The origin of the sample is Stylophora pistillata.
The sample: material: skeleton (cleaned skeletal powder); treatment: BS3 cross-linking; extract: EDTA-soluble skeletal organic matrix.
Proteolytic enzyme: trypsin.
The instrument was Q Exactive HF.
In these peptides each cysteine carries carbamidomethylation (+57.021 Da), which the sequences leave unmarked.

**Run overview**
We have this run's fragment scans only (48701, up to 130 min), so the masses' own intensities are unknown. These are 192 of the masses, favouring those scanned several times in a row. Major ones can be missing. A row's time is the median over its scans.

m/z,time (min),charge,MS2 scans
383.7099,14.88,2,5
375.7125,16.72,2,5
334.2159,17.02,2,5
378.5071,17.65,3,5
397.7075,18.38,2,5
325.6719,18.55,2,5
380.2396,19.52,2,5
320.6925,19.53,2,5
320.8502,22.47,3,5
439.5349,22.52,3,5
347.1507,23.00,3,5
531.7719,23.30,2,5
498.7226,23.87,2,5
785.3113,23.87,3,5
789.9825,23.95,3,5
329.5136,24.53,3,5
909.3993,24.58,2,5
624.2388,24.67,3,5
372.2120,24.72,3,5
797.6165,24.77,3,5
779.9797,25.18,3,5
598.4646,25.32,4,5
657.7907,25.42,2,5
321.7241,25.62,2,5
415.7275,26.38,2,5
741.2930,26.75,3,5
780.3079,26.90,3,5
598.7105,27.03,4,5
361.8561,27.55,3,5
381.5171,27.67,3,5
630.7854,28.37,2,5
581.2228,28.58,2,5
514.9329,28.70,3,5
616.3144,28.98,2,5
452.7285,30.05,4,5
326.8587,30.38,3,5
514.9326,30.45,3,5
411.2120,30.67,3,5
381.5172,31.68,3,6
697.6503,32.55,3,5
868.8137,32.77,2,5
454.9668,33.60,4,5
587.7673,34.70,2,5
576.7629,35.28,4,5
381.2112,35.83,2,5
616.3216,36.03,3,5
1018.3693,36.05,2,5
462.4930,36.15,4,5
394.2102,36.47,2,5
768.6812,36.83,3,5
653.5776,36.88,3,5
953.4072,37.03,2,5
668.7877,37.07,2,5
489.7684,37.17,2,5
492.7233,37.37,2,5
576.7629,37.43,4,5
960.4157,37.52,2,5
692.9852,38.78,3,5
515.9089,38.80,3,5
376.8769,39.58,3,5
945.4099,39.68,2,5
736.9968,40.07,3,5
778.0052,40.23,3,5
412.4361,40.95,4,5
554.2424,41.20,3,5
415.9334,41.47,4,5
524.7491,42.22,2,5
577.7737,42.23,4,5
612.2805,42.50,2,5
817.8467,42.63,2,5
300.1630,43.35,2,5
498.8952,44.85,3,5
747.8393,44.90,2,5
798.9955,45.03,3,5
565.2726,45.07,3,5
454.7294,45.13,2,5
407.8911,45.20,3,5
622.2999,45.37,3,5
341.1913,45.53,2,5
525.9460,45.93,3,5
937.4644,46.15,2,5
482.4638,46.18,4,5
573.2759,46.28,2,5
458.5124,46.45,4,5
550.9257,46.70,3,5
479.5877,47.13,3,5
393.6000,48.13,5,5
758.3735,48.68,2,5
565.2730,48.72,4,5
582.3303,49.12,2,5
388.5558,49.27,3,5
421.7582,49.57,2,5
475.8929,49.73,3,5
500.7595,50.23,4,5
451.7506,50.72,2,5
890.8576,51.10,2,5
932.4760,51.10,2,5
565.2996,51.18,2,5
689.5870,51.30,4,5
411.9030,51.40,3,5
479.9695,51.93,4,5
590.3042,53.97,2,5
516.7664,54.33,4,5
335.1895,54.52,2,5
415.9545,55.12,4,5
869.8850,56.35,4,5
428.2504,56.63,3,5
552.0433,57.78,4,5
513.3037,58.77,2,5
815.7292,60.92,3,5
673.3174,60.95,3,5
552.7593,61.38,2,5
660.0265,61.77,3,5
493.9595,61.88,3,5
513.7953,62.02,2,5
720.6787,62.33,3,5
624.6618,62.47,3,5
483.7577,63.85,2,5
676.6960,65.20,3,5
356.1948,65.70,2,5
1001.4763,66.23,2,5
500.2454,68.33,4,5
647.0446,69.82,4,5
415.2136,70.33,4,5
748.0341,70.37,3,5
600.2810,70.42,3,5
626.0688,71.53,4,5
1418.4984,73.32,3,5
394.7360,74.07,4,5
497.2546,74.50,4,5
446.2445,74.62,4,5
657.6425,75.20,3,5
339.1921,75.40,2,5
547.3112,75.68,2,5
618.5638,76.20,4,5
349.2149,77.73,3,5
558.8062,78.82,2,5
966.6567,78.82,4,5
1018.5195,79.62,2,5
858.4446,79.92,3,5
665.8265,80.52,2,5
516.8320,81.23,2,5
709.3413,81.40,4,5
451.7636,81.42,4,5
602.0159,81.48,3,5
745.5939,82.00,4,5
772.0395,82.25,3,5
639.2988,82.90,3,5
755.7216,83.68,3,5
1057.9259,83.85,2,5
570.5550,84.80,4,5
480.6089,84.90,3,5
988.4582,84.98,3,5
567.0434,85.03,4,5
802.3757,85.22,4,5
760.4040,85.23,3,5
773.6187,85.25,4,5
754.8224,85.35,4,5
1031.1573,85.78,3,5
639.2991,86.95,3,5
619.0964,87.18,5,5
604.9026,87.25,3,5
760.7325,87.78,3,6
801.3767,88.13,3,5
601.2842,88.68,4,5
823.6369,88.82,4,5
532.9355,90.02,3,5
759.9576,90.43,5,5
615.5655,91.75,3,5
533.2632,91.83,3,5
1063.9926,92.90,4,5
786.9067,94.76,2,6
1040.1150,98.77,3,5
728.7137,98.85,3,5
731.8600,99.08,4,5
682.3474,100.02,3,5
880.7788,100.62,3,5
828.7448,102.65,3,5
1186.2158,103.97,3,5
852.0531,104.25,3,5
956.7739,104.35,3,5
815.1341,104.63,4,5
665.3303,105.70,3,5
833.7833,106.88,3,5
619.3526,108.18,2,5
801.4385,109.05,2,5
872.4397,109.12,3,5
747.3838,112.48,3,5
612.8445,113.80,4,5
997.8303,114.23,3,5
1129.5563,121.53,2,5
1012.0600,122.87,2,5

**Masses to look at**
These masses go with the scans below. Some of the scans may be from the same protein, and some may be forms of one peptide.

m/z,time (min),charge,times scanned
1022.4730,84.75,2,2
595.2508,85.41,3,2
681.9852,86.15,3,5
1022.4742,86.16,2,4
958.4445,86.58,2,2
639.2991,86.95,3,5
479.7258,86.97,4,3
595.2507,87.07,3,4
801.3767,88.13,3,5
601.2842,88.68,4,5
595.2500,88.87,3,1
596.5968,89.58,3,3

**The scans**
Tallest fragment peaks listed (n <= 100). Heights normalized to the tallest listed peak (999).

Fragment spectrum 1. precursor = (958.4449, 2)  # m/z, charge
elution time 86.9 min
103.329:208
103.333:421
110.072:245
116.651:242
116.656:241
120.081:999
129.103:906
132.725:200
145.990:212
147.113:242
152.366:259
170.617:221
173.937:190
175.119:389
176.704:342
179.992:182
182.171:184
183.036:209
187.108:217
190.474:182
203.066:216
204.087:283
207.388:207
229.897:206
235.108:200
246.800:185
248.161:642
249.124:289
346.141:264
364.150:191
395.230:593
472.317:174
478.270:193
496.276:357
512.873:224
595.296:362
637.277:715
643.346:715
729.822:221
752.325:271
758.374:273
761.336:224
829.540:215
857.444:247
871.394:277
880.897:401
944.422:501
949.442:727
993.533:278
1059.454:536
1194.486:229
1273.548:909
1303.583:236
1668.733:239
Assignment: RHSVDSFDDVDFTFTK - confident, 99%
Identified fragments: 147.11 (y1+), 248.16 (y2+), 395.23 (y3+), 496.28 (y4+), 643.35 (y5+), 758.37 (y6+), 857.44 (y7+), 595.30 (b5+), 944.42 (b8+), 1059.45 (b9+), 1273.55 (b11+), 637.28 (b11++), 761.34 (b13++), 1668.73 (b14+), 129.10 (y1-H2O+), 478.27 (y4-H2O+), 1303.58 (y11-H2O+), 871.39 (y15-H2O++), 752.33 (b13-H2O++), 949.44 (p-H2O++), 187.11 (internal-SV), 203.07 (internal-DS), 235.11 (internal-SF), 249.12 (internal-FT), 346.14 (internal-DFT-H2O), 364.15 (internal-DFT), 110.07 (H immonium), 120.08 (F immonium)

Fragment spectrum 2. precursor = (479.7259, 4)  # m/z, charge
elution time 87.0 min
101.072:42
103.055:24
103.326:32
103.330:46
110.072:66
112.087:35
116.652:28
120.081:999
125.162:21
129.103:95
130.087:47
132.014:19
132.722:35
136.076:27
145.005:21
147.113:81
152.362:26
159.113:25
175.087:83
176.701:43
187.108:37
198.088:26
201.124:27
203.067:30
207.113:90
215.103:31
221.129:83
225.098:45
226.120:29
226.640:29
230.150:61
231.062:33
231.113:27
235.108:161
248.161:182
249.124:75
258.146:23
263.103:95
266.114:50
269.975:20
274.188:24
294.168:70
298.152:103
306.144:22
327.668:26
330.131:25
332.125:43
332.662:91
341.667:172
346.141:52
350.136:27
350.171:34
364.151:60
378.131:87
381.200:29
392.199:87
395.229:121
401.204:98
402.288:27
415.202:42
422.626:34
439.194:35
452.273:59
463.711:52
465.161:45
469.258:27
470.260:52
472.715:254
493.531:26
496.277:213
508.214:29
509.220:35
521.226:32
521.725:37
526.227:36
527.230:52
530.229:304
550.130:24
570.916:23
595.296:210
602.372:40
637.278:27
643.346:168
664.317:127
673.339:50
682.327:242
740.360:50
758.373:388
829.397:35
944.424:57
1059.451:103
The same neutral mass as scan 1, in a different charge state and at about the same time. The peaks in common include that scan's b9+, b11++, y1+, y2+, y3+, y4+, y5+ and y6+.
Assignment: RHSVDSFDDVDFTFTK - confident, 99%
Identified fragments: 147.11 (y1+), 248.16 (y2+), 395.23 (y3+), 496.28 (y4+), 643.35 (y5+), 758.37 (y6+), 294.17 (b2+), 381.20 (b3+), 595.30 (b5+), 298.15 (b5++), 682.33 (b6+), 341.67 (b6++), 829.40 (b7+), 415.20 (b7++), 944.42 (b8+), 472.72 (b8++), 1059.45 (b9+), 530.23 (b9++), 637.28 (b11++), 129.10 (y1-H2O+), 130.09 (y1-NH3+), 230.15 (y2-H2O+), 740.36 (y6-H2O+), 664.32 (b6-H2O+), 332.66 (b6-H2O++), 463.71 (b8-H2O++), 521.23 (b9-H2O++), 159.11 (internal-SV-CO), 187.11 (internal-SV), 203.07 (internal-DS), 207.11 (internal-SF-CO), 215.10 (internal-VD), 221.13 (internal-FT-CO), 225.10 (internal-HS), 231.06 (internal-DD), 231.11 (internal-FT-H2O), 235.11 (internal-SF), 249.12 (internal-FT), 263.10 (internal-FD), 330.13 (internal-DDV), 332.13 (internal-DSF-H2O), 346.14 (internal-DFT-H2O), 350.14 (internal-DSF), 350.17 (internal-TFT), 364.15 (internal-DFT), 378.13 (internal-FDD), 439.19 (internal-HSVD), 465.16 (internal-DSFD), 110.07 (H immonium), 112.09 (R-NH3 immonium), 120.08 (F immonium), 521.73 (b9-H2O++ M+1)

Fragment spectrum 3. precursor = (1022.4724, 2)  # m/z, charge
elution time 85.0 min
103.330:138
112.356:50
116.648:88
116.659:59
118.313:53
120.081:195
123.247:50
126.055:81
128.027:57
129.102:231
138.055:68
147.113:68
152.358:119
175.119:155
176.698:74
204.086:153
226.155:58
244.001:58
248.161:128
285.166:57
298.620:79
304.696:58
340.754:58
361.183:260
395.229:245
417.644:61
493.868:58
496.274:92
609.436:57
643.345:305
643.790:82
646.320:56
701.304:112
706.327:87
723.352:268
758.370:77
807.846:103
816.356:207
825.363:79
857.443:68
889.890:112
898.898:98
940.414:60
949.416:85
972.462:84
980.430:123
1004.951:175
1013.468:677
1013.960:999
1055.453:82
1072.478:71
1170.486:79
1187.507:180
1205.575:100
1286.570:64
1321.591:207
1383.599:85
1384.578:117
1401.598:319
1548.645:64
Against scan 1, the neutral mass is about 128.06 Da heavier. The peaks in common include scan 1's y1+, y2+, y3+, y4+, y5+, y6+ and y7+. Moved by the same mass, divided by the ion's charge: scan 1's b5+ to 723.35 (b6+ here), b8+ to 1072.48 (b9+ here), b9+ to 1187.51 (b10+ here), b11+ to 1401.60 (b12+ here), b11++ to 701.30 (b12++ here).
Assignment: QRHSVDSFDDVDFTFTK - confident, 99%
Identified fragments: 147.11 (y1+), 248.16 (y2+), 395.23 (y3+), 496.27 (y4+), 643.35 (y5+), 758.37 (y6+), 857.44 (y7+), 972.46 (y8+), 1321.59 (y11+), 285.17 (b2+), 723.35 (b6+), 1072.48 (b9+), 1187.51 (b10+), 1286.57 (b11+), 643.79 (b11++), 1401.60 (b12+), 701.30 (b12++), 825.36 (b14++), 898.90 (b15++), 949.42 (b16++), 129.10 (y1-H2O+), 706.33 (b6-NH3+), 940.41 (b8-NH3+), 1055.45 (b9-NH3+), 1170.49 (b10-NH3+), 1383.60 (b12-H2O+), 1384.58 (b12-NH3+), 816.36 (b14-H2O++), 889.89 (b15-H2O++), 1013.47 (p-H2O++), 1013.96 (p-NH3++), 120.08 (F immonium)

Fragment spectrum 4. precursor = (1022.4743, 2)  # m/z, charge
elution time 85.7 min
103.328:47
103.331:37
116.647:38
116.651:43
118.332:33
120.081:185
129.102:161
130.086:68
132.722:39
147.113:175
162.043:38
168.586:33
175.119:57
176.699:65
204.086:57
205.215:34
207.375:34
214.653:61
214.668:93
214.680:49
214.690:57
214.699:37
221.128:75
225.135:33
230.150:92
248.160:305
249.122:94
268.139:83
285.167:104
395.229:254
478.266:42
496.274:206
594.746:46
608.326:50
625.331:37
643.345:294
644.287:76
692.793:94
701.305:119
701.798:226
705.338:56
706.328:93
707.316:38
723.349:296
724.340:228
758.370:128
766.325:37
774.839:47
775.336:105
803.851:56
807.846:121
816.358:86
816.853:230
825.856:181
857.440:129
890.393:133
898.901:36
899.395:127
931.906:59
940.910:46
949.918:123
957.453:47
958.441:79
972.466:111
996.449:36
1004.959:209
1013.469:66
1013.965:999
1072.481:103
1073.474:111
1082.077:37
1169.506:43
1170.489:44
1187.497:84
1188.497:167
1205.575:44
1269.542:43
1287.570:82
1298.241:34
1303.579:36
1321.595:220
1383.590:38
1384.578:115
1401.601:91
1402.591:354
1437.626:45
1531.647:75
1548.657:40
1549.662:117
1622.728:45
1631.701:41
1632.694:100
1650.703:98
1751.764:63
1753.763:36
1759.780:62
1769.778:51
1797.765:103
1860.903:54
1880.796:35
The same precursor as scan 3. Shared peaks include that scan's y2+, y3+, y4+, y5+, y6+, y7+, y8+ and y11+.
Assignment: QRHSVDSFDDVDFTFTK - confident, 99%
Identified fragments: 147.11 (y1+), 248.16 (y2+), 395.23 (y3+), 496.27 (y4+), 643.35 (y5+), 758.37 (y6+), 857.44 (y7+), 972.47 (y8+), 1321.60 (y11+), 1622.73 (y14+), 1759.78 (y15+), 958.44 (y16++), 285.17 (b2+), 608.33 (b5+), 723.35 (b6+), 957.45 (b8+), 1072.48 (b9+), 1187.50 (b10+), 1401.60 (b12+), 701.31 (b12++), 1548.66 (b13+), 774.84 (b13++), 898.90 (b15++), 129.10 (y1-H2O+), 130.09 (y1-NH3+), 230.15 (y2-H2O+), 478.27 (y4-H2O+), 625.33 (y5-H2O+), 1303.58 (y11-H2O+), 268.14 (b2-NH3+), 705.34 (b6-H2O+), 706.33 (b6-NH3+), 1169.51 (b10-H2O+), 1170.49 (b10-NH3+), 1269.54 (b11-NH3+), 1383.59 (b12-H2O+), 1384.58 (b12-NH3+), 692.79 (b12-NH3++), 1531.65 (b13-NH3+), 766.33 (b13-NH3++), 1631.70 (b14-H2O+), 1632.69 (b14-NH3+), 816.36 (b14-H2O++), 816.85 (b14-NH3++), 1880.80 (b16-NH3+), 940.91 (b16-NH3++), 1013.47 (p-H2O++), 1013.97 (p-NH3++), 221.13 (internal-FT-CO), 249.12 (internal-FT), 120.08 (F immonium)

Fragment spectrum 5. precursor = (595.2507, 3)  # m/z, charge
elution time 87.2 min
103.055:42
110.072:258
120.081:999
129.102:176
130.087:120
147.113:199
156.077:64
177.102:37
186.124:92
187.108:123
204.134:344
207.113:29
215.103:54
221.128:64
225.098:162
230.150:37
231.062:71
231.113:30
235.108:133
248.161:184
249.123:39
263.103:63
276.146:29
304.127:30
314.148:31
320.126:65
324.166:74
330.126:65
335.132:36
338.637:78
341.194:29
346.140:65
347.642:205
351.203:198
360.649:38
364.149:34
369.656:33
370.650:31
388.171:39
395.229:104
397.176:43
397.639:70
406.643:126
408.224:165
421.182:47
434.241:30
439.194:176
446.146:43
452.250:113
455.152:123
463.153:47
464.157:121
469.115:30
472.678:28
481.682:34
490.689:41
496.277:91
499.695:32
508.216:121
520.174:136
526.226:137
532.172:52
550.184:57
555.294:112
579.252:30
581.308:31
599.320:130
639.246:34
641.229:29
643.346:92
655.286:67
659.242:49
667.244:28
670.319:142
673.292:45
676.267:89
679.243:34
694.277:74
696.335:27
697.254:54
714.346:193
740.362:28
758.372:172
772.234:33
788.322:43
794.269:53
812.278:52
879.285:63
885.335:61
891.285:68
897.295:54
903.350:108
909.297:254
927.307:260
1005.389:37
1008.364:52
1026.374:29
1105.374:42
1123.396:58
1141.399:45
Compared with scan 2, this peptide measures about 132.14 Da lighter. Recurring here: scan 2's y1+, y2+, y3+, y4+, y5+ and y6+. Moved by the same mass, divided by the ion's charge: scan 2's b8+ to 812.28 (b7+ here), b8++ to 406.64 (b7++ here), b9+ to 927.31 (b8+ here), b9++ to 464.16 (b8++ here).
Assignment: HSVDSFDDVDFTFTK, carrying an aluminium ion in place of three protons (+23.958 Da) at an undetermined site - probable, 90%
Identified fragments: 147.11 (y1+), 248.16 (y2+), 395.23 (y3+), 496.28 (y4+), 643.35 (y5+), 758.37 (y6+), 225.10 (b2+), 324.17 (b3+), 439.19 (b4+), 526.23 (b5+), 673.29 (b6+), 812.28 (b7+), 406.64 (b7++), 927.31 (b8+), 464.16 (b8++), 1026.37 (b9+), 1141.40 (b10+), 129.10 (y1-H2O+), 130.09 (y1-NH3+), 230.15 (y2-H2O+), 740.36 (y6-H2O+), 421.18 (b4-H2O+), 508.22 (b5-H2O+), 655.29 (b6-H2O+), 794.27 (b7-H2O+), 397.64 (b7-H2O++), 909.30 (b8-H2O+), 455.15 (b8-H2O++), 1008.36 (b9-H2O+), 1123.40 (b10-H2O+), 187.11 (internal-SV), 207.11 (internal-SF-CO), 215.10 (internal-VD), 221.13 (internal-FT-CO), 231.11 (internal-FT-H2O), 235.11 (internal-SF), 249.12 (internal-FT), 263.10 (internal-DF), 346.14 (internal-DFT-H2O), 364.15 (internal-DFT), 469.12 (internal-D[Cation:Al]DVD), 110.07 (H immonium), 120.08 (F immonium)

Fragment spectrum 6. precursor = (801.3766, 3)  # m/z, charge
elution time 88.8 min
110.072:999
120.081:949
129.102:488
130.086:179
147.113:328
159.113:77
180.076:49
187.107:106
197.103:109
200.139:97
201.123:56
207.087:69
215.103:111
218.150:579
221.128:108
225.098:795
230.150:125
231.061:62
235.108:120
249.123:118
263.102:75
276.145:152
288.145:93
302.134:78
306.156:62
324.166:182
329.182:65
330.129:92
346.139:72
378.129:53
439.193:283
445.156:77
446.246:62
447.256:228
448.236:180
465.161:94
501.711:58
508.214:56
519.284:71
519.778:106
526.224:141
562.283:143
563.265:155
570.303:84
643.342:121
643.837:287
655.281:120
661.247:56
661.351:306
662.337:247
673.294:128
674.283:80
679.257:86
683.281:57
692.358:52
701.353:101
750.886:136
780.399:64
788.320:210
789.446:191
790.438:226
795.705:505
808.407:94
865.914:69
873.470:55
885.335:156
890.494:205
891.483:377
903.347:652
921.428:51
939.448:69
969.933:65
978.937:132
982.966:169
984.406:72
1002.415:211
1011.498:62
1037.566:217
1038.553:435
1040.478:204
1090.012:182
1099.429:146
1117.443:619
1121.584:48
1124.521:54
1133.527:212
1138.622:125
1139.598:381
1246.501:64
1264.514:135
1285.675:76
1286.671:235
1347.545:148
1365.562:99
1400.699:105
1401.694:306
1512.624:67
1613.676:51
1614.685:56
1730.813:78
Against scan 5, the neutral mass is about 618.38 Da heavier. Shared peaks include scan 5's b2+, b3+, b4+, b5+, b6+ and y1+.
Assignment: HSVDSFDDVDFTFTKVDTQAK - confident, 99%
Identified fragments: 147.11 (y1+), 218.15 (y2+), 447.26 (y4+), 562.28 (y5+), 661.35 (y6+), 789.45 (y7+), 890.49 (y8+), 1037.57 (y9+), 519.28 (y9++), 1285.68 (y11+), 643.34 (y11++), 1400.70 (y12+), 225.10 (b2+), 324.17 (b3+), 439.19 (b4+), 526.22 (b5+), 673.29 (b6+), 788.32 (b7+), 903.35 (b8+), 1002.42 (b9+), 501.71 (b9++), 1117.44 (b10+), 1264.51 (b11+), 1365.56 (b12+), 683.28 (b12++), 1512.62 (b13+), 1613.68 (b14+), 129.10 (y1-H2O+), 130.09 (y1-NH3+), 200.14 (y2-H2O+), 201.12 (y2-NH3+), 329.18 (y3-NH3+), 873.47 (y8-NH3+), 1121.58 (y10-NH3+), 1124.52 (y20-NH3++), 207.09 (b2-H2O+), 306.16 (b3-H2O+), 508.21 (b5-H2O+), 655.28 (b6-H2O+), 885.34 (b8-H2O+), 984.41 (b9-H2O+), 1099.43 (b10-H2O+), 1246.50 (b11-H2O+), 1347.55 (b12-H2O+), 674.28 (b12-H2O++), 197.10 (a2+), 795.71 (p-NH3+++), 159.11 (internal-SV-CO), 187.11 (internal-SV), 215.10 (internal-VD), 221.13 (internal-FT-CO), 230.15 (internal-TK), 231.06 (internal-DD), 235.11 (internal-SF), 249.12 (internal-FT), 263.10 (internal-FD), 302.13 (internal-SVD), 330.13 (internal-DDV), 378.13 (internal-FDD), 445.16 (internal-DDVD), 465.16 (internal-DSFD), 110.07 (H immonium), 120.08 (F immonium), 1614.69 (b14+ M+1)

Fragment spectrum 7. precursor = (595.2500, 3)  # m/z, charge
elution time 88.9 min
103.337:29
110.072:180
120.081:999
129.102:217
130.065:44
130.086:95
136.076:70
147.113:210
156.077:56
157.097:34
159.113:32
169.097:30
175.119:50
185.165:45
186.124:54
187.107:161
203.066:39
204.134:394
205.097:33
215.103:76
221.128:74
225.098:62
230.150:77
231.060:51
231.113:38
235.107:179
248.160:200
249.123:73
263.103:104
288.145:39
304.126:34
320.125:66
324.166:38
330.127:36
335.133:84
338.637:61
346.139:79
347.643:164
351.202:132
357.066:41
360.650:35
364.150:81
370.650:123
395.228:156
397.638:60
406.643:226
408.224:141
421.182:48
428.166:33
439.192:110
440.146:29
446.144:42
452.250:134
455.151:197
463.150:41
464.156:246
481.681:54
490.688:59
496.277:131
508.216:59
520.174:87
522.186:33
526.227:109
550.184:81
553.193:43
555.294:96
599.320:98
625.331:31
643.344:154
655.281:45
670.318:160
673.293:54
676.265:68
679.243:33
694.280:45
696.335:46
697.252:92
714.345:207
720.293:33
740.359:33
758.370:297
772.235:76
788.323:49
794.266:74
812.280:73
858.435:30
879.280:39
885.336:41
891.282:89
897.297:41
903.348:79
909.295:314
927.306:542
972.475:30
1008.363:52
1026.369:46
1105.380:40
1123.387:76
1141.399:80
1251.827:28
Same precursor as scan 5, but 2 min later. The peaks in common include scan 5's b9+, b10+, y1+, y2+, y3+, y4+, y5+ and y6+.
Assignment: HSVDSFDDVDFTFTK with an aluminium ion in place of three protons (+23.958 Da) (unlocalised) - probable, 90%
Identified fragments: 147.11 (y1+), 248.16 (y2+), 395.23 (y3+), 496.28 (y4+), 643.34 (y5+), 758.37 (y6+), 972.48 (y8+), 225.10 (b2+), 324.17 (b3+), 439.19 (b4+), 526.23 (b5+), 673.29 (b6+), 812.28 (b7+), 406.64 (b7++), 927.31 (b8+), 464.16 (b8++), 1026.37 (b9+), 1141.40 (b10+), 129.10 (y1-H2O+), 130.09 (y1-NH3+), 230.15 (y2-H2O+), 625.33 (y5-H2O+), 740.36 (y6-H2O+), 421.18 (b4-H2O+), 508.22 (b5-H2O+), 655.28 (b6-H2O+), 794.27 (b7-H2O+), 397.64 (b7-H2O++), 909.30 (b8-H2O+), 455.15 (b8-H2O++), 1008.36 (b9-H2O+), 1123.39 (b10-H2O+), 159.11 (internal-SV-CO), 169.10 (internal-SV-H2O), 187.11 (internal-SV), 203.07 (internal-DS), 215.10 (internal-VD), 221.13 (internal-FT-CO), 231.11 (internal-FT-H2O), 235.11 (internal-SF), 249.12 (internal-FT), 263.10 (internal-DF), 330.13 (internal-DVD), 346.14 (internal-DFT-H2O), 364.15 (internal-DFT), 110.07 (H immonium), 120.08 (F immonium)

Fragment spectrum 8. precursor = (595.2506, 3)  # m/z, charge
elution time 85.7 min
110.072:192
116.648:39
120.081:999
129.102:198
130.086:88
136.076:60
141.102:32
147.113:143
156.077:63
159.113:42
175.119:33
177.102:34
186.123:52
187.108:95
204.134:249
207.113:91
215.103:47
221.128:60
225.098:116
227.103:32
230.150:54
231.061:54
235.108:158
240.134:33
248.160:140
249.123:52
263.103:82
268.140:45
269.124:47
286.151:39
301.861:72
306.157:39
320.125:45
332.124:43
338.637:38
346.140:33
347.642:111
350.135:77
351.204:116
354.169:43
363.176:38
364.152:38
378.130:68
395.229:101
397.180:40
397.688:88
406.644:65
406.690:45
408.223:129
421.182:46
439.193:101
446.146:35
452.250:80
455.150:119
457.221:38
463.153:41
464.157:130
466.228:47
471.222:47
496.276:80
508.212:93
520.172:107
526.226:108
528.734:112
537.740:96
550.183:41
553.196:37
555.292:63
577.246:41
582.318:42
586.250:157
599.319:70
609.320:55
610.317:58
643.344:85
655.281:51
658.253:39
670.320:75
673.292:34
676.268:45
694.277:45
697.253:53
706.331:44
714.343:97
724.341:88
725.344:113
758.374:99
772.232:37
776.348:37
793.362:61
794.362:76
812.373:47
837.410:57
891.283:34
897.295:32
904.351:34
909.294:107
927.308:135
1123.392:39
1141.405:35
Same precursor as scan 5, but 2 min earlier. A modification may sit on another residue here, which would move the fragments between the two sites. Shared peaks include scan 5's b8++, b10+, y1+, y2+, y3+, y4+, y5+ and y6+.
Assignment: HSVDSFDDVDFTFTK with an aluminium ion in place of three protons (+23.958 Da) (unlocalised) - probable, 90%
Identified fragments: 147.11 (y1+), 248.16 (y2+), 395.23 (y3+), 496.28 (y4+), 643.34 (y5+), 758.37 (y6+), 225.10 (b2+), 463.15 (b4+), 550.18 (b5+), 697.25 (b6+), 406.64 (b7++), 927.31 (b8+), 464.16 (b8++), 1141.41 (b10+), 129.10 (y1-H2O+), 130.09 (y1-NH3+), 230.15 (y2-H2O+), 306.16 (b3-H2O+), 909.29 (b8-H2O+), 455.15 (b8-H2O++), 1123.39 (b10-H2O+), 332.12 (internal-SFD-H2O), 346.14 (internal-DFT-H2O), 350.14 (internal-SFD), 364.15 (internal-DFT), 378.13 (internal-FDD), 110.07 (H immonium), 120.08 (F immonium)

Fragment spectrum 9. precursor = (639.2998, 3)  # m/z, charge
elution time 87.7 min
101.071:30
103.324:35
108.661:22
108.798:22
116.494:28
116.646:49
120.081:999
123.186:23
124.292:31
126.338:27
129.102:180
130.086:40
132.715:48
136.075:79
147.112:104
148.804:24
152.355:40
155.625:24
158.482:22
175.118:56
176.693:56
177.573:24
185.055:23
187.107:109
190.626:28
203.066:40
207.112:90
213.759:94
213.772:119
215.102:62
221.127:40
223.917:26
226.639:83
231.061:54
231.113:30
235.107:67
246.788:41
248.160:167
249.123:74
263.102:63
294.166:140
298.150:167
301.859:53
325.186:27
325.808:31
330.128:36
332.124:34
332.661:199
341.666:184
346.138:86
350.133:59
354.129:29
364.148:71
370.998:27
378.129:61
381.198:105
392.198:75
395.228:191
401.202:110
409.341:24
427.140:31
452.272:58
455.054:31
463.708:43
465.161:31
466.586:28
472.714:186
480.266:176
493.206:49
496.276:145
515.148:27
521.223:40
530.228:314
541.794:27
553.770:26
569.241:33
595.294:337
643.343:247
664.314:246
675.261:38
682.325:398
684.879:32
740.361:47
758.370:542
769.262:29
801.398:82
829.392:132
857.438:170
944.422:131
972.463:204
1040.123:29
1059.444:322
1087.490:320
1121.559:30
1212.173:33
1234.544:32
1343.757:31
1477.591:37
The same neutral mass as scan 1, at another charge. Shared peaks include scan 1's b9+, y1+, y2+, y3+, y4+, y5+, y6+ and y7+.
Assignment: RHSVDSFDDVDFTFTK - confident, 99%
Identified fragments: 147.11 (y1+), 248.16 (y2+), 395.23 (y3+), 496.28 (y4+), 643.34 (y5+), 758.37 (y6+), 857.44 (y7+), 972.46 (y8+), 1087.49 (y9+), 294.17 (b2+), 381.20 (b3+), 480.27 (b4+), 595.29 (b5+), 298.15 (b5++), 682.33 (b6+), 341.67 (b6++), 829.39 (b7+), 944.42 (b8+), 472.71 (b8++), 1059.44 (b9+), 530.23 (b9++), 129.10 (y1-H2O+), 130.09 (y1-NH3+), 740.36 (y6-H2O+), 664.31 (b6-H2O+), 332.66 (b6-H2O++), 463.71 (b8-H2O++), 521.22 (b9-H2O++), 452.27 (a4+), 801.40 (a7+), 185.06 (internal-DS-H2O), 187.11 (internal-SV), 203.07 (internal-DS), 207.11 (internal-SF-CO), 215.10 (internal-VD), 221.13 (internal-FT-CO), 231.06 (internal-DD), 231.11 (internal-FT-H2O), 235.11 (internal-SF), 249.12 (internal-FT), 263.10 (internal-FD), 330.13 (internal-DDV), 332.12 (internal-DSF-H2O), 346.14 (internal-DFT-H2O), 350.13 (internal-DSF), 364.15 (internal-DFT), 378.13 (internal-FDD), 465.16 (internal-DSFD), 120.08 (F immonium)

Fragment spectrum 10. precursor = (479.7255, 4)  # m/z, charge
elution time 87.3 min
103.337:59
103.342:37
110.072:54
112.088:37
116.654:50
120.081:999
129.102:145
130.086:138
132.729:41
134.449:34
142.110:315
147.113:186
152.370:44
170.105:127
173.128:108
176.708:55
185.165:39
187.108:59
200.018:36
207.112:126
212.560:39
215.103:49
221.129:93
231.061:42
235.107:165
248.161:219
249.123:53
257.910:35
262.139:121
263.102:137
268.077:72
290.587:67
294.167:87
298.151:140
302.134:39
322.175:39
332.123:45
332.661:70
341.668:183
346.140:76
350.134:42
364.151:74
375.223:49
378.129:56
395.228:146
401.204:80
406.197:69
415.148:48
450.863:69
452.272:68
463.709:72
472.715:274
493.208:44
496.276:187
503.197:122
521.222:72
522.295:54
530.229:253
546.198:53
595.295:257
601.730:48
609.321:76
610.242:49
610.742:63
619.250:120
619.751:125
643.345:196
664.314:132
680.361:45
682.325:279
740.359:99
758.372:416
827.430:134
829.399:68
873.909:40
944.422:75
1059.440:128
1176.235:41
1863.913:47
The same precursor as scan 2 and at about the same time. The peaks in common include that scan's b9+, b9++, y1+, y2+, y3+, y4+, y5+ and y6+.
Assignment: RHSVDSFDDVDFTFTK - confident, 99%
Identified fragments: 147.11 (y1+), 248.16 (y2+), 395.23 (y3+), 496.28 (y4+), 643.35 (y5+), 322.18 (y5++), 758.37 (y6+), 294.17 (b2+), 595.30 (b5+), 298.15 (b5++), 682.33 (b6+), 341.67 (b6++), 829.40 (b7+), 944.42 (b8+), 472.72 (b8++), 1059.44 (b9+), 530.23 (b9++), 129.10 (y1-H2O+), 130.09 (y1-NH3+), 740.36 (y6-H2O+), 664.31 (b6-H2O+), 332.66 (b6-H2O++), 406.20 (b7-H2O++), 463.71 (b8-H2O++), 521.22 (b9-H2O++), 187.11 (internal-SV), 207.11 (internal-SF-CO), 215.10 (internal-VD), 221.13 (internal-FT-CO), 231.06 (internal-DD), 235.11 (internal-SF), 249.12 (internal-FT), 263.10 (internal-FD), 302.13 (internal-SVD), 332.12 (internal-DSF-H2O), 346.14 (internal-DFT-H2O), 350.13 (internal-DSF), 364.15 (internal-DFT), 378.13 (internal-FDD), 110.07 (H immonium), 112.09 (R-NH3 immonium), 120.08 (F immonium)

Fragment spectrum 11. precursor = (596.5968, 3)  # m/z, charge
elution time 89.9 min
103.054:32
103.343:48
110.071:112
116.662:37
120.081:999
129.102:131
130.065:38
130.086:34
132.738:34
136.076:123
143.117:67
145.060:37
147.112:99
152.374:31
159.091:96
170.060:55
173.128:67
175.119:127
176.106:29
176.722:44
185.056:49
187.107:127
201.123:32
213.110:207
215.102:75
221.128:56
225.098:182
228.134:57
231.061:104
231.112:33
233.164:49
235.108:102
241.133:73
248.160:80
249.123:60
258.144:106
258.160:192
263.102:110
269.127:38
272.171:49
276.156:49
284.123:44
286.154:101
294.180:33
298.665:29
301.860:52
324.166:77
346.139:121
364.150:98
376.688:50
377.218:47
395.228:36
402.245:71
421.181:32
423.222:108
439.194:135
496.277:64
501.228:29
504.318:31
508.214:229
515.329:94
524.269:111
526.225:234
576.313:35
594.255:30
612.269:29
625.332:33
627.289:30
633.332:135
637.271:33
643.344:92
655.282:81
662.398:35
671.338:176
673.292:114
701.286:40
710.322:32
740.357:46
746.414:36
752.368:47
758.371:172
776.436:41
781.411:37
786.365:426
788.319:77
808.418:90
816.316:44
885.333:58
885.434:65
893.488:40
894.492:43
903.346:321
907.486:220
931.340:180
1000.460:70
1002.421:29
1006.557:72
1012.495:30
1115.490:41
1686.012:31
Against scan 5, this peptide measures about 4.04 Da heavier. The peaks in common include scan 5's b2+, b3+, b4+, b5+, b6+ and y1+.
Assignment: HSVDSFDDVDFTFT[Formyl]K - likely, 65%; or HSVDSFDDVDFT[Formyl]FTK - unlikely, 20%
Positional isomers that this scan does not fully resolve.
Identified fragments for the leading candidate: 147.11 (y1+), 276.16 (y2+), 423.22 (y3+), 524.27 (y4+), 671.34 (y5+), 786.37 (y6+), 885.43 (y7+), 1000.46 (y8+), 1115.49 (y9+), 225.10 (b2+), 324.17 (b3+), 439.19 (b4+), 526.23 (b5+), 673.29 (b6+), 788.32 (b7+), 903.35 (b8+), 1002.42 (b9+), 129.10 (y1-H2O+), 130.09 (y1-NH3+), 258.14 (y2-H2O+), 421.18 (b4-H2O+), 508.21 (b5-H2O+), 655.28 (b6-H2O+), 885.33 (b8-H2O+), 187.11 (internal-SV), 215.10 (internal-VD), 221.13 (internal-FT-CO), 231.06 (internal-DD), 231.11 (internal-FT-H2O), 235.11 (internal-SF), 249.12 (internal-FT), 263.10 (internal-FD), 346.14 (internal-DFT-H2O), 364.15 (internal-DFT), 110.07 (H immonium), 120.08 (F immonium)

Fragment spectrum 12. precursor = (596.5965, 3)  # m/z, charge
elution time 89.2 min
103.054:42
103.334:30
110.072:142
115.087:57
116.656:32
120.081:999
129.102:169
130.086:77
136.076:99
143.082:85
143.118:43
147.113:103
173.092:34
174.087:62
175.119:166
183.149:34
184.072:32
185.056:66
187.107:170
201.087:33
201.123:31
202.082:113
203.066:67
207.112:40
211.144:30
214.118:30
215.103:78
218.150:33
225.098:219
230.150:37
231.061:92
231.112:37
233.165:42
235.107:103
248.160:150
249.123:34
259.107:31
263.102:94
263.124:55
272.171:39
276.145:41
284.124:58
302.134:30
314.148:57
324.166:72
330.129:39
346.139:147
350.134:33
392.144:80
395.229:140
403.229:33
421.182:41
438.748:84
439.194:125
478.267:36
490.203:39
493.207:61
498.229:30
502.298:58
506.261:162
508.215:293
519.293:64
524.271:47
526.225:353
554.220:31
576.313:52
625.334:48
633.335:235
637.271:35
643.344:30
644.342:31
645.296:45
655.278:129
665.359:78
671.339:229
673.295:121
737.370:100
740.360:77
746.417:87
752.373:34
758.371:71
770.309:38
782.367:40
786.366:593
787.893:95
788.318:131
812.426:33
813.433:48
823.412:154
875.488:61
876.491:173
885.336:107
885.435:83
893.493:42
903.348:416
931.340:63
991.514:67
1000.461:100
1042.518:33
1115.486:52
Compared with scan 5, this peptide measures about 4.04 Da heavier. Shared peaks include that scan's b2+, b3+, b4+, b5+, b6+, y1+, y2+ and y3+.
Assignment: HSVDSFDDVDFT[Formyl]FTK - probable, 90%
Identified fragments: 147.11 (y1+), 248.16 (y2+), 395.23 (y3+), 524.27 (y4+), 671.34 (y5+), 786.37 (y6+), 885.44 (y7+), 1000.46 (y8+), 1115.49 (y9+), 225.10 (b2+), 324.17 (b3+), 439.19 (b4+), 526.23 (b5+), 673.30 (b6+), 788.32 (b7+), 903.35 (b8+), 129.10 (y1-H2O+), 130.09 (y1-NH3+), 230.15 (y2-H2O+), 506.26 (y4-H2O+), 421.18 (b4-H2O+), 508.22 (b5-H2O+), 655.28 (b6-H2O+), 770.31 (b7-H2O+), 885.34 (b8-H2O+), 498.23 (a5+), 645.30 (a6+), 185.06 (internal-DS-H2O), 187.11 (internal-SV), 203.07 (internal-DS), 207.11 (internal-SF-CO), 215.10 (internal-VD), 231.06 (internal-DD), 231.11 (internal-FT-H2O), 235.11 (internal-SF), 249.12 (internal-FT), 263.10 (internal-FD), 284.12 (internal-SVD-H2O), 302.13 (internal-SVD), 330.13 (internal-DDV), 350.13 (internal-DSF), 392.14 (internal-DFT[Formyl]), 110.07 (H immonium), 120.08 (F immonium)

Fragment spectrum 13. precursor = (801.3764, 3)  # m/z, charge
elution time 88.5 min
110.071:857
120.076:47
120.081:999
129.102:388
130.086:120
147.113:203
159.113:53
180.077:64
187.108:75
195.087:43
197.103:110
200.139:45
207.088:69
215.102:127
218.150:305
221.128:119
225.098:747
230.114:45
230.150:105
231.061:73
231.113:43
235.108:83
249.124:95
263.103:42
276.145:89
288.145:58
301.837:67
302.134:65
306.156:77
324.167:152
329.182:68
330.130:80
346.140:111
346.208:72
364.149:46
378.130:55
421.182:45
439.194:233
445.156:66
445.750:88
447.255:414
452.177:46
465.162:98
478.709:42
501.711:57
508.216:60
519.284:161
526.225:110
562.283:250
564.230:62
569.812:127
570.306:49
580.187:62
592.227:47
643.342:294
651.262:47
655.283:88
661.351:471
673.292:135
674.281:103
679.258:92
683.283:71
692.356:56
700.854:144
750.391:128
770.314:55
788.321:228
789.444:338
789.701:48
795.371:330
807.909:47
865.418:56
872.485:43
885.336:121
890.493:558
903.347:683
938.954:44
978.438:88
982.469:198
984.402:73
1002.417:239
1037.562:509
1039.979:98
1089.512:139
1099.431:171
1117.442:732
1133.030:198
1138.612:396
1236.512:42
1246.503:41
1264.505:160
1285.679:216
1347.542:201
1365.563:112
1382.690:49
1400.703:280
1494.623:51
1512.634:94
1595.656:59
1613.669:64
The same precursor as scan 6 and at about the same time. Recurring here: that scan's y6+, y7+, y8+, y9+, y9++, y11+, y11++ and y12+.
Assignment: HSVDSFDDVDFTFTKVDTQAK - confident, 99%
Identified fragments: 147.11 (y1+), 218.15 (y2+), 346.21 (y3+), 447.26 (y4+), 562.28 (y5+), 661.35 (y6+), 789.44 (y7+), 890.49 (y8+), 445.75 (y8++), 1037.56 (y9+), 519.28 (y9++), 1138.61 (y10+), 569.81 (y10++), 1285.68 (y11+), 643.34 (y11++), 1400.70 (y12+), 700.85 (y12++), 750.39 (y13++), 807.91 (y14++), 865.42 (y15++), 938.95 (y16++), 982.47 (y17++), 1039.98 (y18++), 1089.51 (y19++), 1133.03 (y20++), 225.10 (b2+), 324.17 (b3+), 439.19 (b4+), 526.23 (b5+), 673.29 (b6+), 788.32 (b7+), 903.35 (b8+), 452.18 (b8++), 1002.42 (b9+), 501.71 (b9++), 1117.44 (b10+), 1264.51 (b11+), 1365.56 (b12+), 683.28 (b12++), 1512.63 (b13+), 1613.67 (b14+), 978.44 (b17++), 129.10 (y1-H2O+), 130.09 (y1-NH3+), 200.14 (y2-H2O+), 329.18 (y3-NH3+), 872.49 (y8-H2O+), 1382.69 (y12-H2O+), 207.09 (b2-H2O+), 306.16 (b3-H2O+), 421.18 (b4-H2O+), 508.22 (b5-H2O+), 655.28 (b6-H2O+), 770.31 (b7-H2O+), 885.34 (b8-H2O+), 984.40 (b9-H2O+), 1099.43 (b10-H2O+), 1246.50 (b11-H2O+), 1347.54 (b12-H2O+), 674.28 (b12-H2O++), 1494.62 (b13-H2O+), 1595.66 (b14-H2O+), 197.10 (a2+), 1236.51 (a11+), 795.37 (p-H2O+++), 159.11 (internal-SV-CO), 187.11 (internal-SV), 215.10 (internal-VD), 221.13 (internal-FT-CO), 230.11 (internal-TQ), 230.15 (internal-TK), 231.06 (internal-DD), 231.11 (internal-FT-H2O), 235.11 (internal-SF), 249.12 (internal-FT), 263.10 (internal-FD), 302.13 (internal-SVD), 330.13 (internal-DDV), 346.14 (internal-DFT-H2O), 364.15 (internal-DFT), 378.13 (internal-FDD), 445.16 (internal-DDVD), 465.16 (internal-DSFD), 110.07 (H immonium), 120.08 (F immonium)

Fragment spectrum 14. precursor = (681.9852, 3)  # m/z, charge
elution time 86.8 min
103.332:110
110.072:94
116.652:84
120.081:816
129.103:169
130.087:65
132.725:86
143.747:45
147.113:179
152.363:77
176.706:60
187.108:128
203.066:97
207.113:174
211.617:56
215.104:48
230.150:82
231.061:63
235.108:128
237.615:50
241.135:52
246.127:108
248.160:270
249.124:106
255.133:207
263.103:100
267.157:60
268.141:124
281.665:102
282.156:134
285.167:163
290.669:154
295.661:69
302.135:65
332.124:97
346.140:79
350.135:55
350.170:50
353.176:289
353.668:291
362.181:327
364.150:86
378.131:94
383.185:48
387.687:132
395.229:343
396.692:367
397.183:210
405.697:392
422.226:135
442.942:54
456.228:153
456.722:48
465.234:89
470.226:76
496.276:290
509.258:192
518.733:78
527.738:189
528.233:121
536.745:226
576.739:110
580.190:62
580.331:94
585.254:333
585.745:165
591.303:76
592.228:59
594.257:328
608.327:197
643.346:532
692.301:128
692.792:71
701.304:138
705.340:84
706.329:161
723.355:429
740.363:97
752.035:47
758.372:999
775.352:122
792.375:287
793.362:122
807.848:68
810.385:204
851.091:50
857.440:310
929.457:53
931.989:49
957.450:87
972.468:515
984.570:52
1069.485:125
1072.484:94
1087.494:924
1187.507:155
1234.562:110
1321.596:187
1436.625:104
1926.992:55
The same neutral mass as scan 4, in a different charge state. Shared peaks include scan 4's y2+, y3+, y4+, y5+, y6+, y7+, y8+ and y11+.
Assignment: QRHSVDSFDDVDFTFTK - confident, 99%
Identified fragments: 147.11 (y1+), 248.16 (y2+), 395.23 (y3+), 496.28 (y4+), 643.35 (y5+), 758.37 (y6+), 857.44 (y7+), 972.47 (y8+), 1087.49 (y9+), 1234.56 (y10+), 1321.60 (y11+), 1436.63 (y12+), 285.17 (b2+), 422.23 (b3+), 211.62 (b3++), 509.26 (b4+), 255.13 (b4++), 608.33 (b5+), 723.36 (b6+), 362.18 (b6++), 810.39 (b7+), 405.70 (b7++), 957.45 (b8+), 1072.48 (b9+), 536.75 (b9++), 1187.51 (b10+), 594.26 (b10++), 701.30 (b12++), 129.10 (y1-H2O+), 130.09 (y1-NH3+), 230.15 (y2-H2O+), 740.36 (y6-H2O+), 1069.49 (y9-H2O+), 267.16 (b2-H2O+), 268.14 (b2-NH3+), 246.13 (b4-H2O++), 591.30 (b5-NH3+), 295.66 (b5-H2O++), 705.34 (b6-H2O+), 706.33 (b6-NH3+), 353.18 (b6-H2O++), 353.67 (b6-NH3++), 792.38 (b7-H2O+), 793.36 (b7-NH3+), 396.69 (b7-H2O++), 397.18 (b7-NH3++), 470.23 (b8-H2O++), 527.74 (b9-H2O++), 528.23 (b9-NH3++), 585.25 (b10-H2O++), 585.75 (b10-NH3++), 692.30 (b12-H2O++), 692.79 (b12-NH3++), 580.33 (a5+), 929.46 (a8+), 187.11 (internal-SV), 203.07 (internal-DS), 207.11 (internal-SF-CO), 215.10 (internal-VD), 231.06 (internal-DD), 235.11 (internal-SF), 249.12 (internal-FT), 263.10 (internal-FD), 302.14 (internal-SVD), 332.12 (internal-DSF-H2O), 346.14 (internal-DFT-H2O), 350.14 (internal-DSF), 350.17 (internal-TFT), 364.15 (internal-DFT), 378.13 (internal-FDD), 110.07 (H immonium), 120.08 (F immonium)

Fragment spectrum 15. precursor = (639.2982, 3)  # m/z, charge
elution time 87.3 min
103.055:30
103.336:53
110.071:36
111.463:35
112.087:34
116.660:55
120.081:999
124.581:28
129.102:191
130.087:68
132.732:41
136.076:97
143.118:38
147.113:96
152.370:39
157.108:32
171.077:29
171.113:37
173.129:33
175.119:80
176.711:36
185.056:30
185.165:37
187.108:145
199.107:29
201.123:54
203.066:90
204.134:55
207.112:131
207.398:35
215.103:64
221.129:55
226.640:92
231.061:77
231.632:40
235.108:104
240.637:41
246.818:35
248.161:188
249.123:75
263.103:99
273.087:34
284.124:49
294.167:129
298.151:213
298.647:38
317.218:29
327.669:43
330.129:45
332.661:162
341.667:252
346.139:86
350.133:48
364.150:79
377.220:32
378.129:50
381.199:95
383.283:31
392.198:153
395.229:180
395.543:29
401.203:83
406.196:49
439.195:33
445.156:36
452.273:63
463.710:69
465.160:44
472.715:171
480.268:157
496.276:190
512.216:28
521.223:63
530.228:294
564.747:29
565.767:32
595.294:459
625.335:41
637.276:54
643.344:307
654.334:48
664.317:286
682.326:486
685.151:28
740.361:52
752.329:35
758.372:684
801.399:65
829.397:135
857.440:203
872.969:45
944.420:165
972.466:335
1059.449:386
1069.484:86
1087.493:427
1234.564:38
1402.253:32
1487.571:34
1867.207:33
The same neutral mass as scan 10, at another charge and at about the same time. The peaks in common include scan 10's b9+, b9++, y1+, y2+, y3+, y4+, y5+ and y6+.
Assignment: RHSVDSFDDVDFTFTK - confident, 99%
Identified fragments: 147.11 (y1+), 248.16 (y2+), 395.23 (y3+), 496.28 (y4+), 643.34 (y5+), 758.37 (y6+), 857.44 (y7+), 972.47 (y8+), 1087.49 (y9+), 1234.56 (y10+), 294.17 (b2+), 381.20 (b3+), 480.27 (b4+), 240.64 (b4++), 595.29 (b5+), 298.15 (b5++), 682.33 (b6+), 341.67 (b6++), 829.40 (b7+), 944.42 (b8+), 472.72 (b8++), 1059.45 (b9+), 530.23 (b9++), 637.28 (b11++), 129.10 (y1-H2O+), 130.09 (y1-NH3+), 377.22 (y3-H2O+), 625.34 (y5-H2O+), 740.36 (y6-H2O+), 1069.48 (y9-H2O+), 231.63 (b4-H2O++), 664.32 (b6-H2O+), 332.66 (b6-H2O++), 406.20 (b7-H2O++), 463.71 (b8-H2O++), 521.22 (b9-H2O++), 752.33 (b13-H2O++), 452.27 (a4+), 654.33 (a6+), 801.40 (a7+), 185.06 (internal-DS-H2O), 187.11 (internal-SV), 203.07 (internal-DS), 207.11 (internal-SF-CO), 215.10 (internal-VD), 221.13 (internal-FT-CO), 231.06 (internal-DD), 235.11 (internal-SF), 249.12 (internal-FT), 263.10 (internal-FD), 330.13 (internal-DDV), 346.14 (internal-DFT-H2O), 350.13 (internal-DSF), 364.15 (internal-DFT), 378.13 (internal-FDD), 439.20 (internal-HSVD), 445.16 (internal-DDVD), 465.16 (internal-DSFD), 110.07 (H immonium), 112.09 (R-NH3 immonium), 120.08 (F immonium)

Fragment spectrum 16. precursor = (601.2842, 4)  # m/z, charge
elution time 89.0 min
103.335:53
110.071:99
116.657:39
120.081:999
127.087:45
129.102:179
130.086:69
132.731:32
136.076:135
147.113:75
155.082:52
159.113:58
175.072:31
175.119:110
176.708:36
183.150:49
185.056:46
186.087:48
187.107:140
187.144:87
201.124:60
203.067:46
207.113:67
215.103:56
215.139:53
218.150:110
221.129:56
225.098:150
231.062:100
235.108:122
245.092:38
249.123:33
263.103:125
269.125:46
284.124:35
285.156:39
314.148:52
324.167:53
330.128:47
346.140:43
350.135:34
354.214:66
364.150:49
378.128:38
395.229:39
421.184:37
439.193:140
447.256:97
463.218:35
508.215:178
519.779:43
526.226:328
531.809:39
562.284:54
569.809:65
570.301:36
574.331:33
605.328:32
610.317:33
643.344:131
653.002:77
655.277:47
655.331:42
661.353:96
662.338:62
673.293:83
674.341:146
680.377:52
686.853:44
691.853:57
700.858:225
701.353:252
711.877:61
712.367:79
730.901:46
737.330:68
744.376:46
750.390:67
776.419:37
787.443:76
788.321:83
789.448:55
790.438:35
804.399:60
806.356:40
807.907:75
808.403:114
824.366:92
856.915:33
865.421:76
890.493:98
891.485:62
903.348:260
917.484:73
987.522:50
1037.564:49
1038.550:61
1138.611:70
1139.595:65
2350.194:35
Same neutral mass as scan 6, in a different charge state and at about the same time. Shared peaks include scan 6's y2+, y4+, y5+, y6+, y7+, y8+, y9+ and y11++.
Assignment: HSVDSFDDVDFTFTKVDTQAK - confident, 99%
Identified fragments: 147.11 (y1+), 218.15 (y2+), 447.26 (y4+), 562.28 (y5+), 661.35 (y6+), 789.45 (y7+), 395.23 (y7++), 890.49 (y8+), 1037.56 (y9+), 1138.61 (y10+), 569.81 (y10++), 643.34 (y11++), 700.86 (y12++), 750.39 (y13++), 807.91 (y14++), 865.42 (y15++), 225.10 (b2+), 324.17 (b3+), 439.19 (b4+), 526.23 (b5+), 673.29 (b6+), 788.32 (b7+), 903.35 (b8+), 129.10 (y1-H2O+), 130.09 (y1-NH3+), 201.12 (y2-NH3+), 691.85 (y12-H2O++), 421.18 (b4-H2O+), 508.22 (b5-H2O+), 655.28 (b6-H2O+), 159.11 (internal-SV-CO), 175.07 (internal-DS-CO), 185.06 (internal-DS-H2O), 187.11 (internal-SV), 203.07 (internal-DS), 207.11 (internal-SF-CO), 215.10 (internal-VD), 221.13 (internal-FT-CO), 231.06 (internal-DD), 235.11 (internal-SF), 249.12 (internal-FT), 263.10 (internal-FD), 330.13 (internal-DDV), 346.14 (internal-DFT-H2O), 350.14 (internal-DSF), 364.15 (internal-DFT), 378.13 (internal-FDD), 463.22 (internal-VDFT), 110.07 (H immonium), 120.08 (F immonium), 808.40 (y14++ M+1)

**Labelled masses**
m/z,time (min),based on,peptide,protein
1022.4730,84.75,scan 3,QRHSVDSFDDVDFTFTK,Uncharacterized protein (A0A2B4SQ90)
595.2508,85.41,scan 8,"HSVDSFDDVDFTFTK, carrying an aluminium ion in place of three protons (+23.958 Da) at an undetermined site",Uncharacterized protein (A0A2B4SQ90)
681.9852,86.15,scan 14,QRHSVDSFDDVDFTFTK,Uncharacterized protein (A0A2B4SQ90)
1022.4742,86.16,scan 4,QRHSVDSFDDVDFTFTK,Uncharacterized protein (A0A2B4SQ90)
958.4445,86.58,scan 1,RHSVDSFDDVDFTFTK,Uncharacterized protein (A0A2B4SQ90)
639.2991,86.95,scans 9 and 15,RHSVDSFDDVDFTFTK,Uncharacterized protein (A0A2B4SQ90)
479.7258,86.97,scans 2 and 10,RHSVDSFDDVDFTFTK,Uncharacterized protein (A0A2B4SQ90)
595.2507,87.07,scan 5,"HSVDSFDDVDFTFTK, carrying an aluminium ion in place of three protons (+23.958 Da) at an undetermined site",Uncharacterized protein (A0A2B4SQ90)
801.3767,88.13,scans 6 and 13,HSVDSFDDVDFTFTKVDTQAK,Uncharacterized protein (A0A2B4SQ90)
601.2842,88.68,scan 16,HSVDSFDDVDFTFTKVDTQAK,Uncharacterized protein (A0A2B4SQ90)
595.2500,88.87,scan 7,HSVDSFDDVDFTFTK with an aluminium ion in place of three protons (+23.958 Da) (unlocalised),Uncharacterized protein (A0A2B4SQ90)
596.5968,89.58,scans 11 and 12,HSVDSFDDVDFT[Formyl]FTK,Uncharacterized protein (A0A2B4SQ90)

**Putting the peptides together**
- Scans 1, 2, 3, 4, 5, 6, 7, 8, 9, 10, 11, 12, 13, 14, 15 and 16: 4 peptides of Uncharacterized protein (AWC38_SpisGene4534, A0A2B4SQ90). These scans cover residues 120-142 of its 363 residues.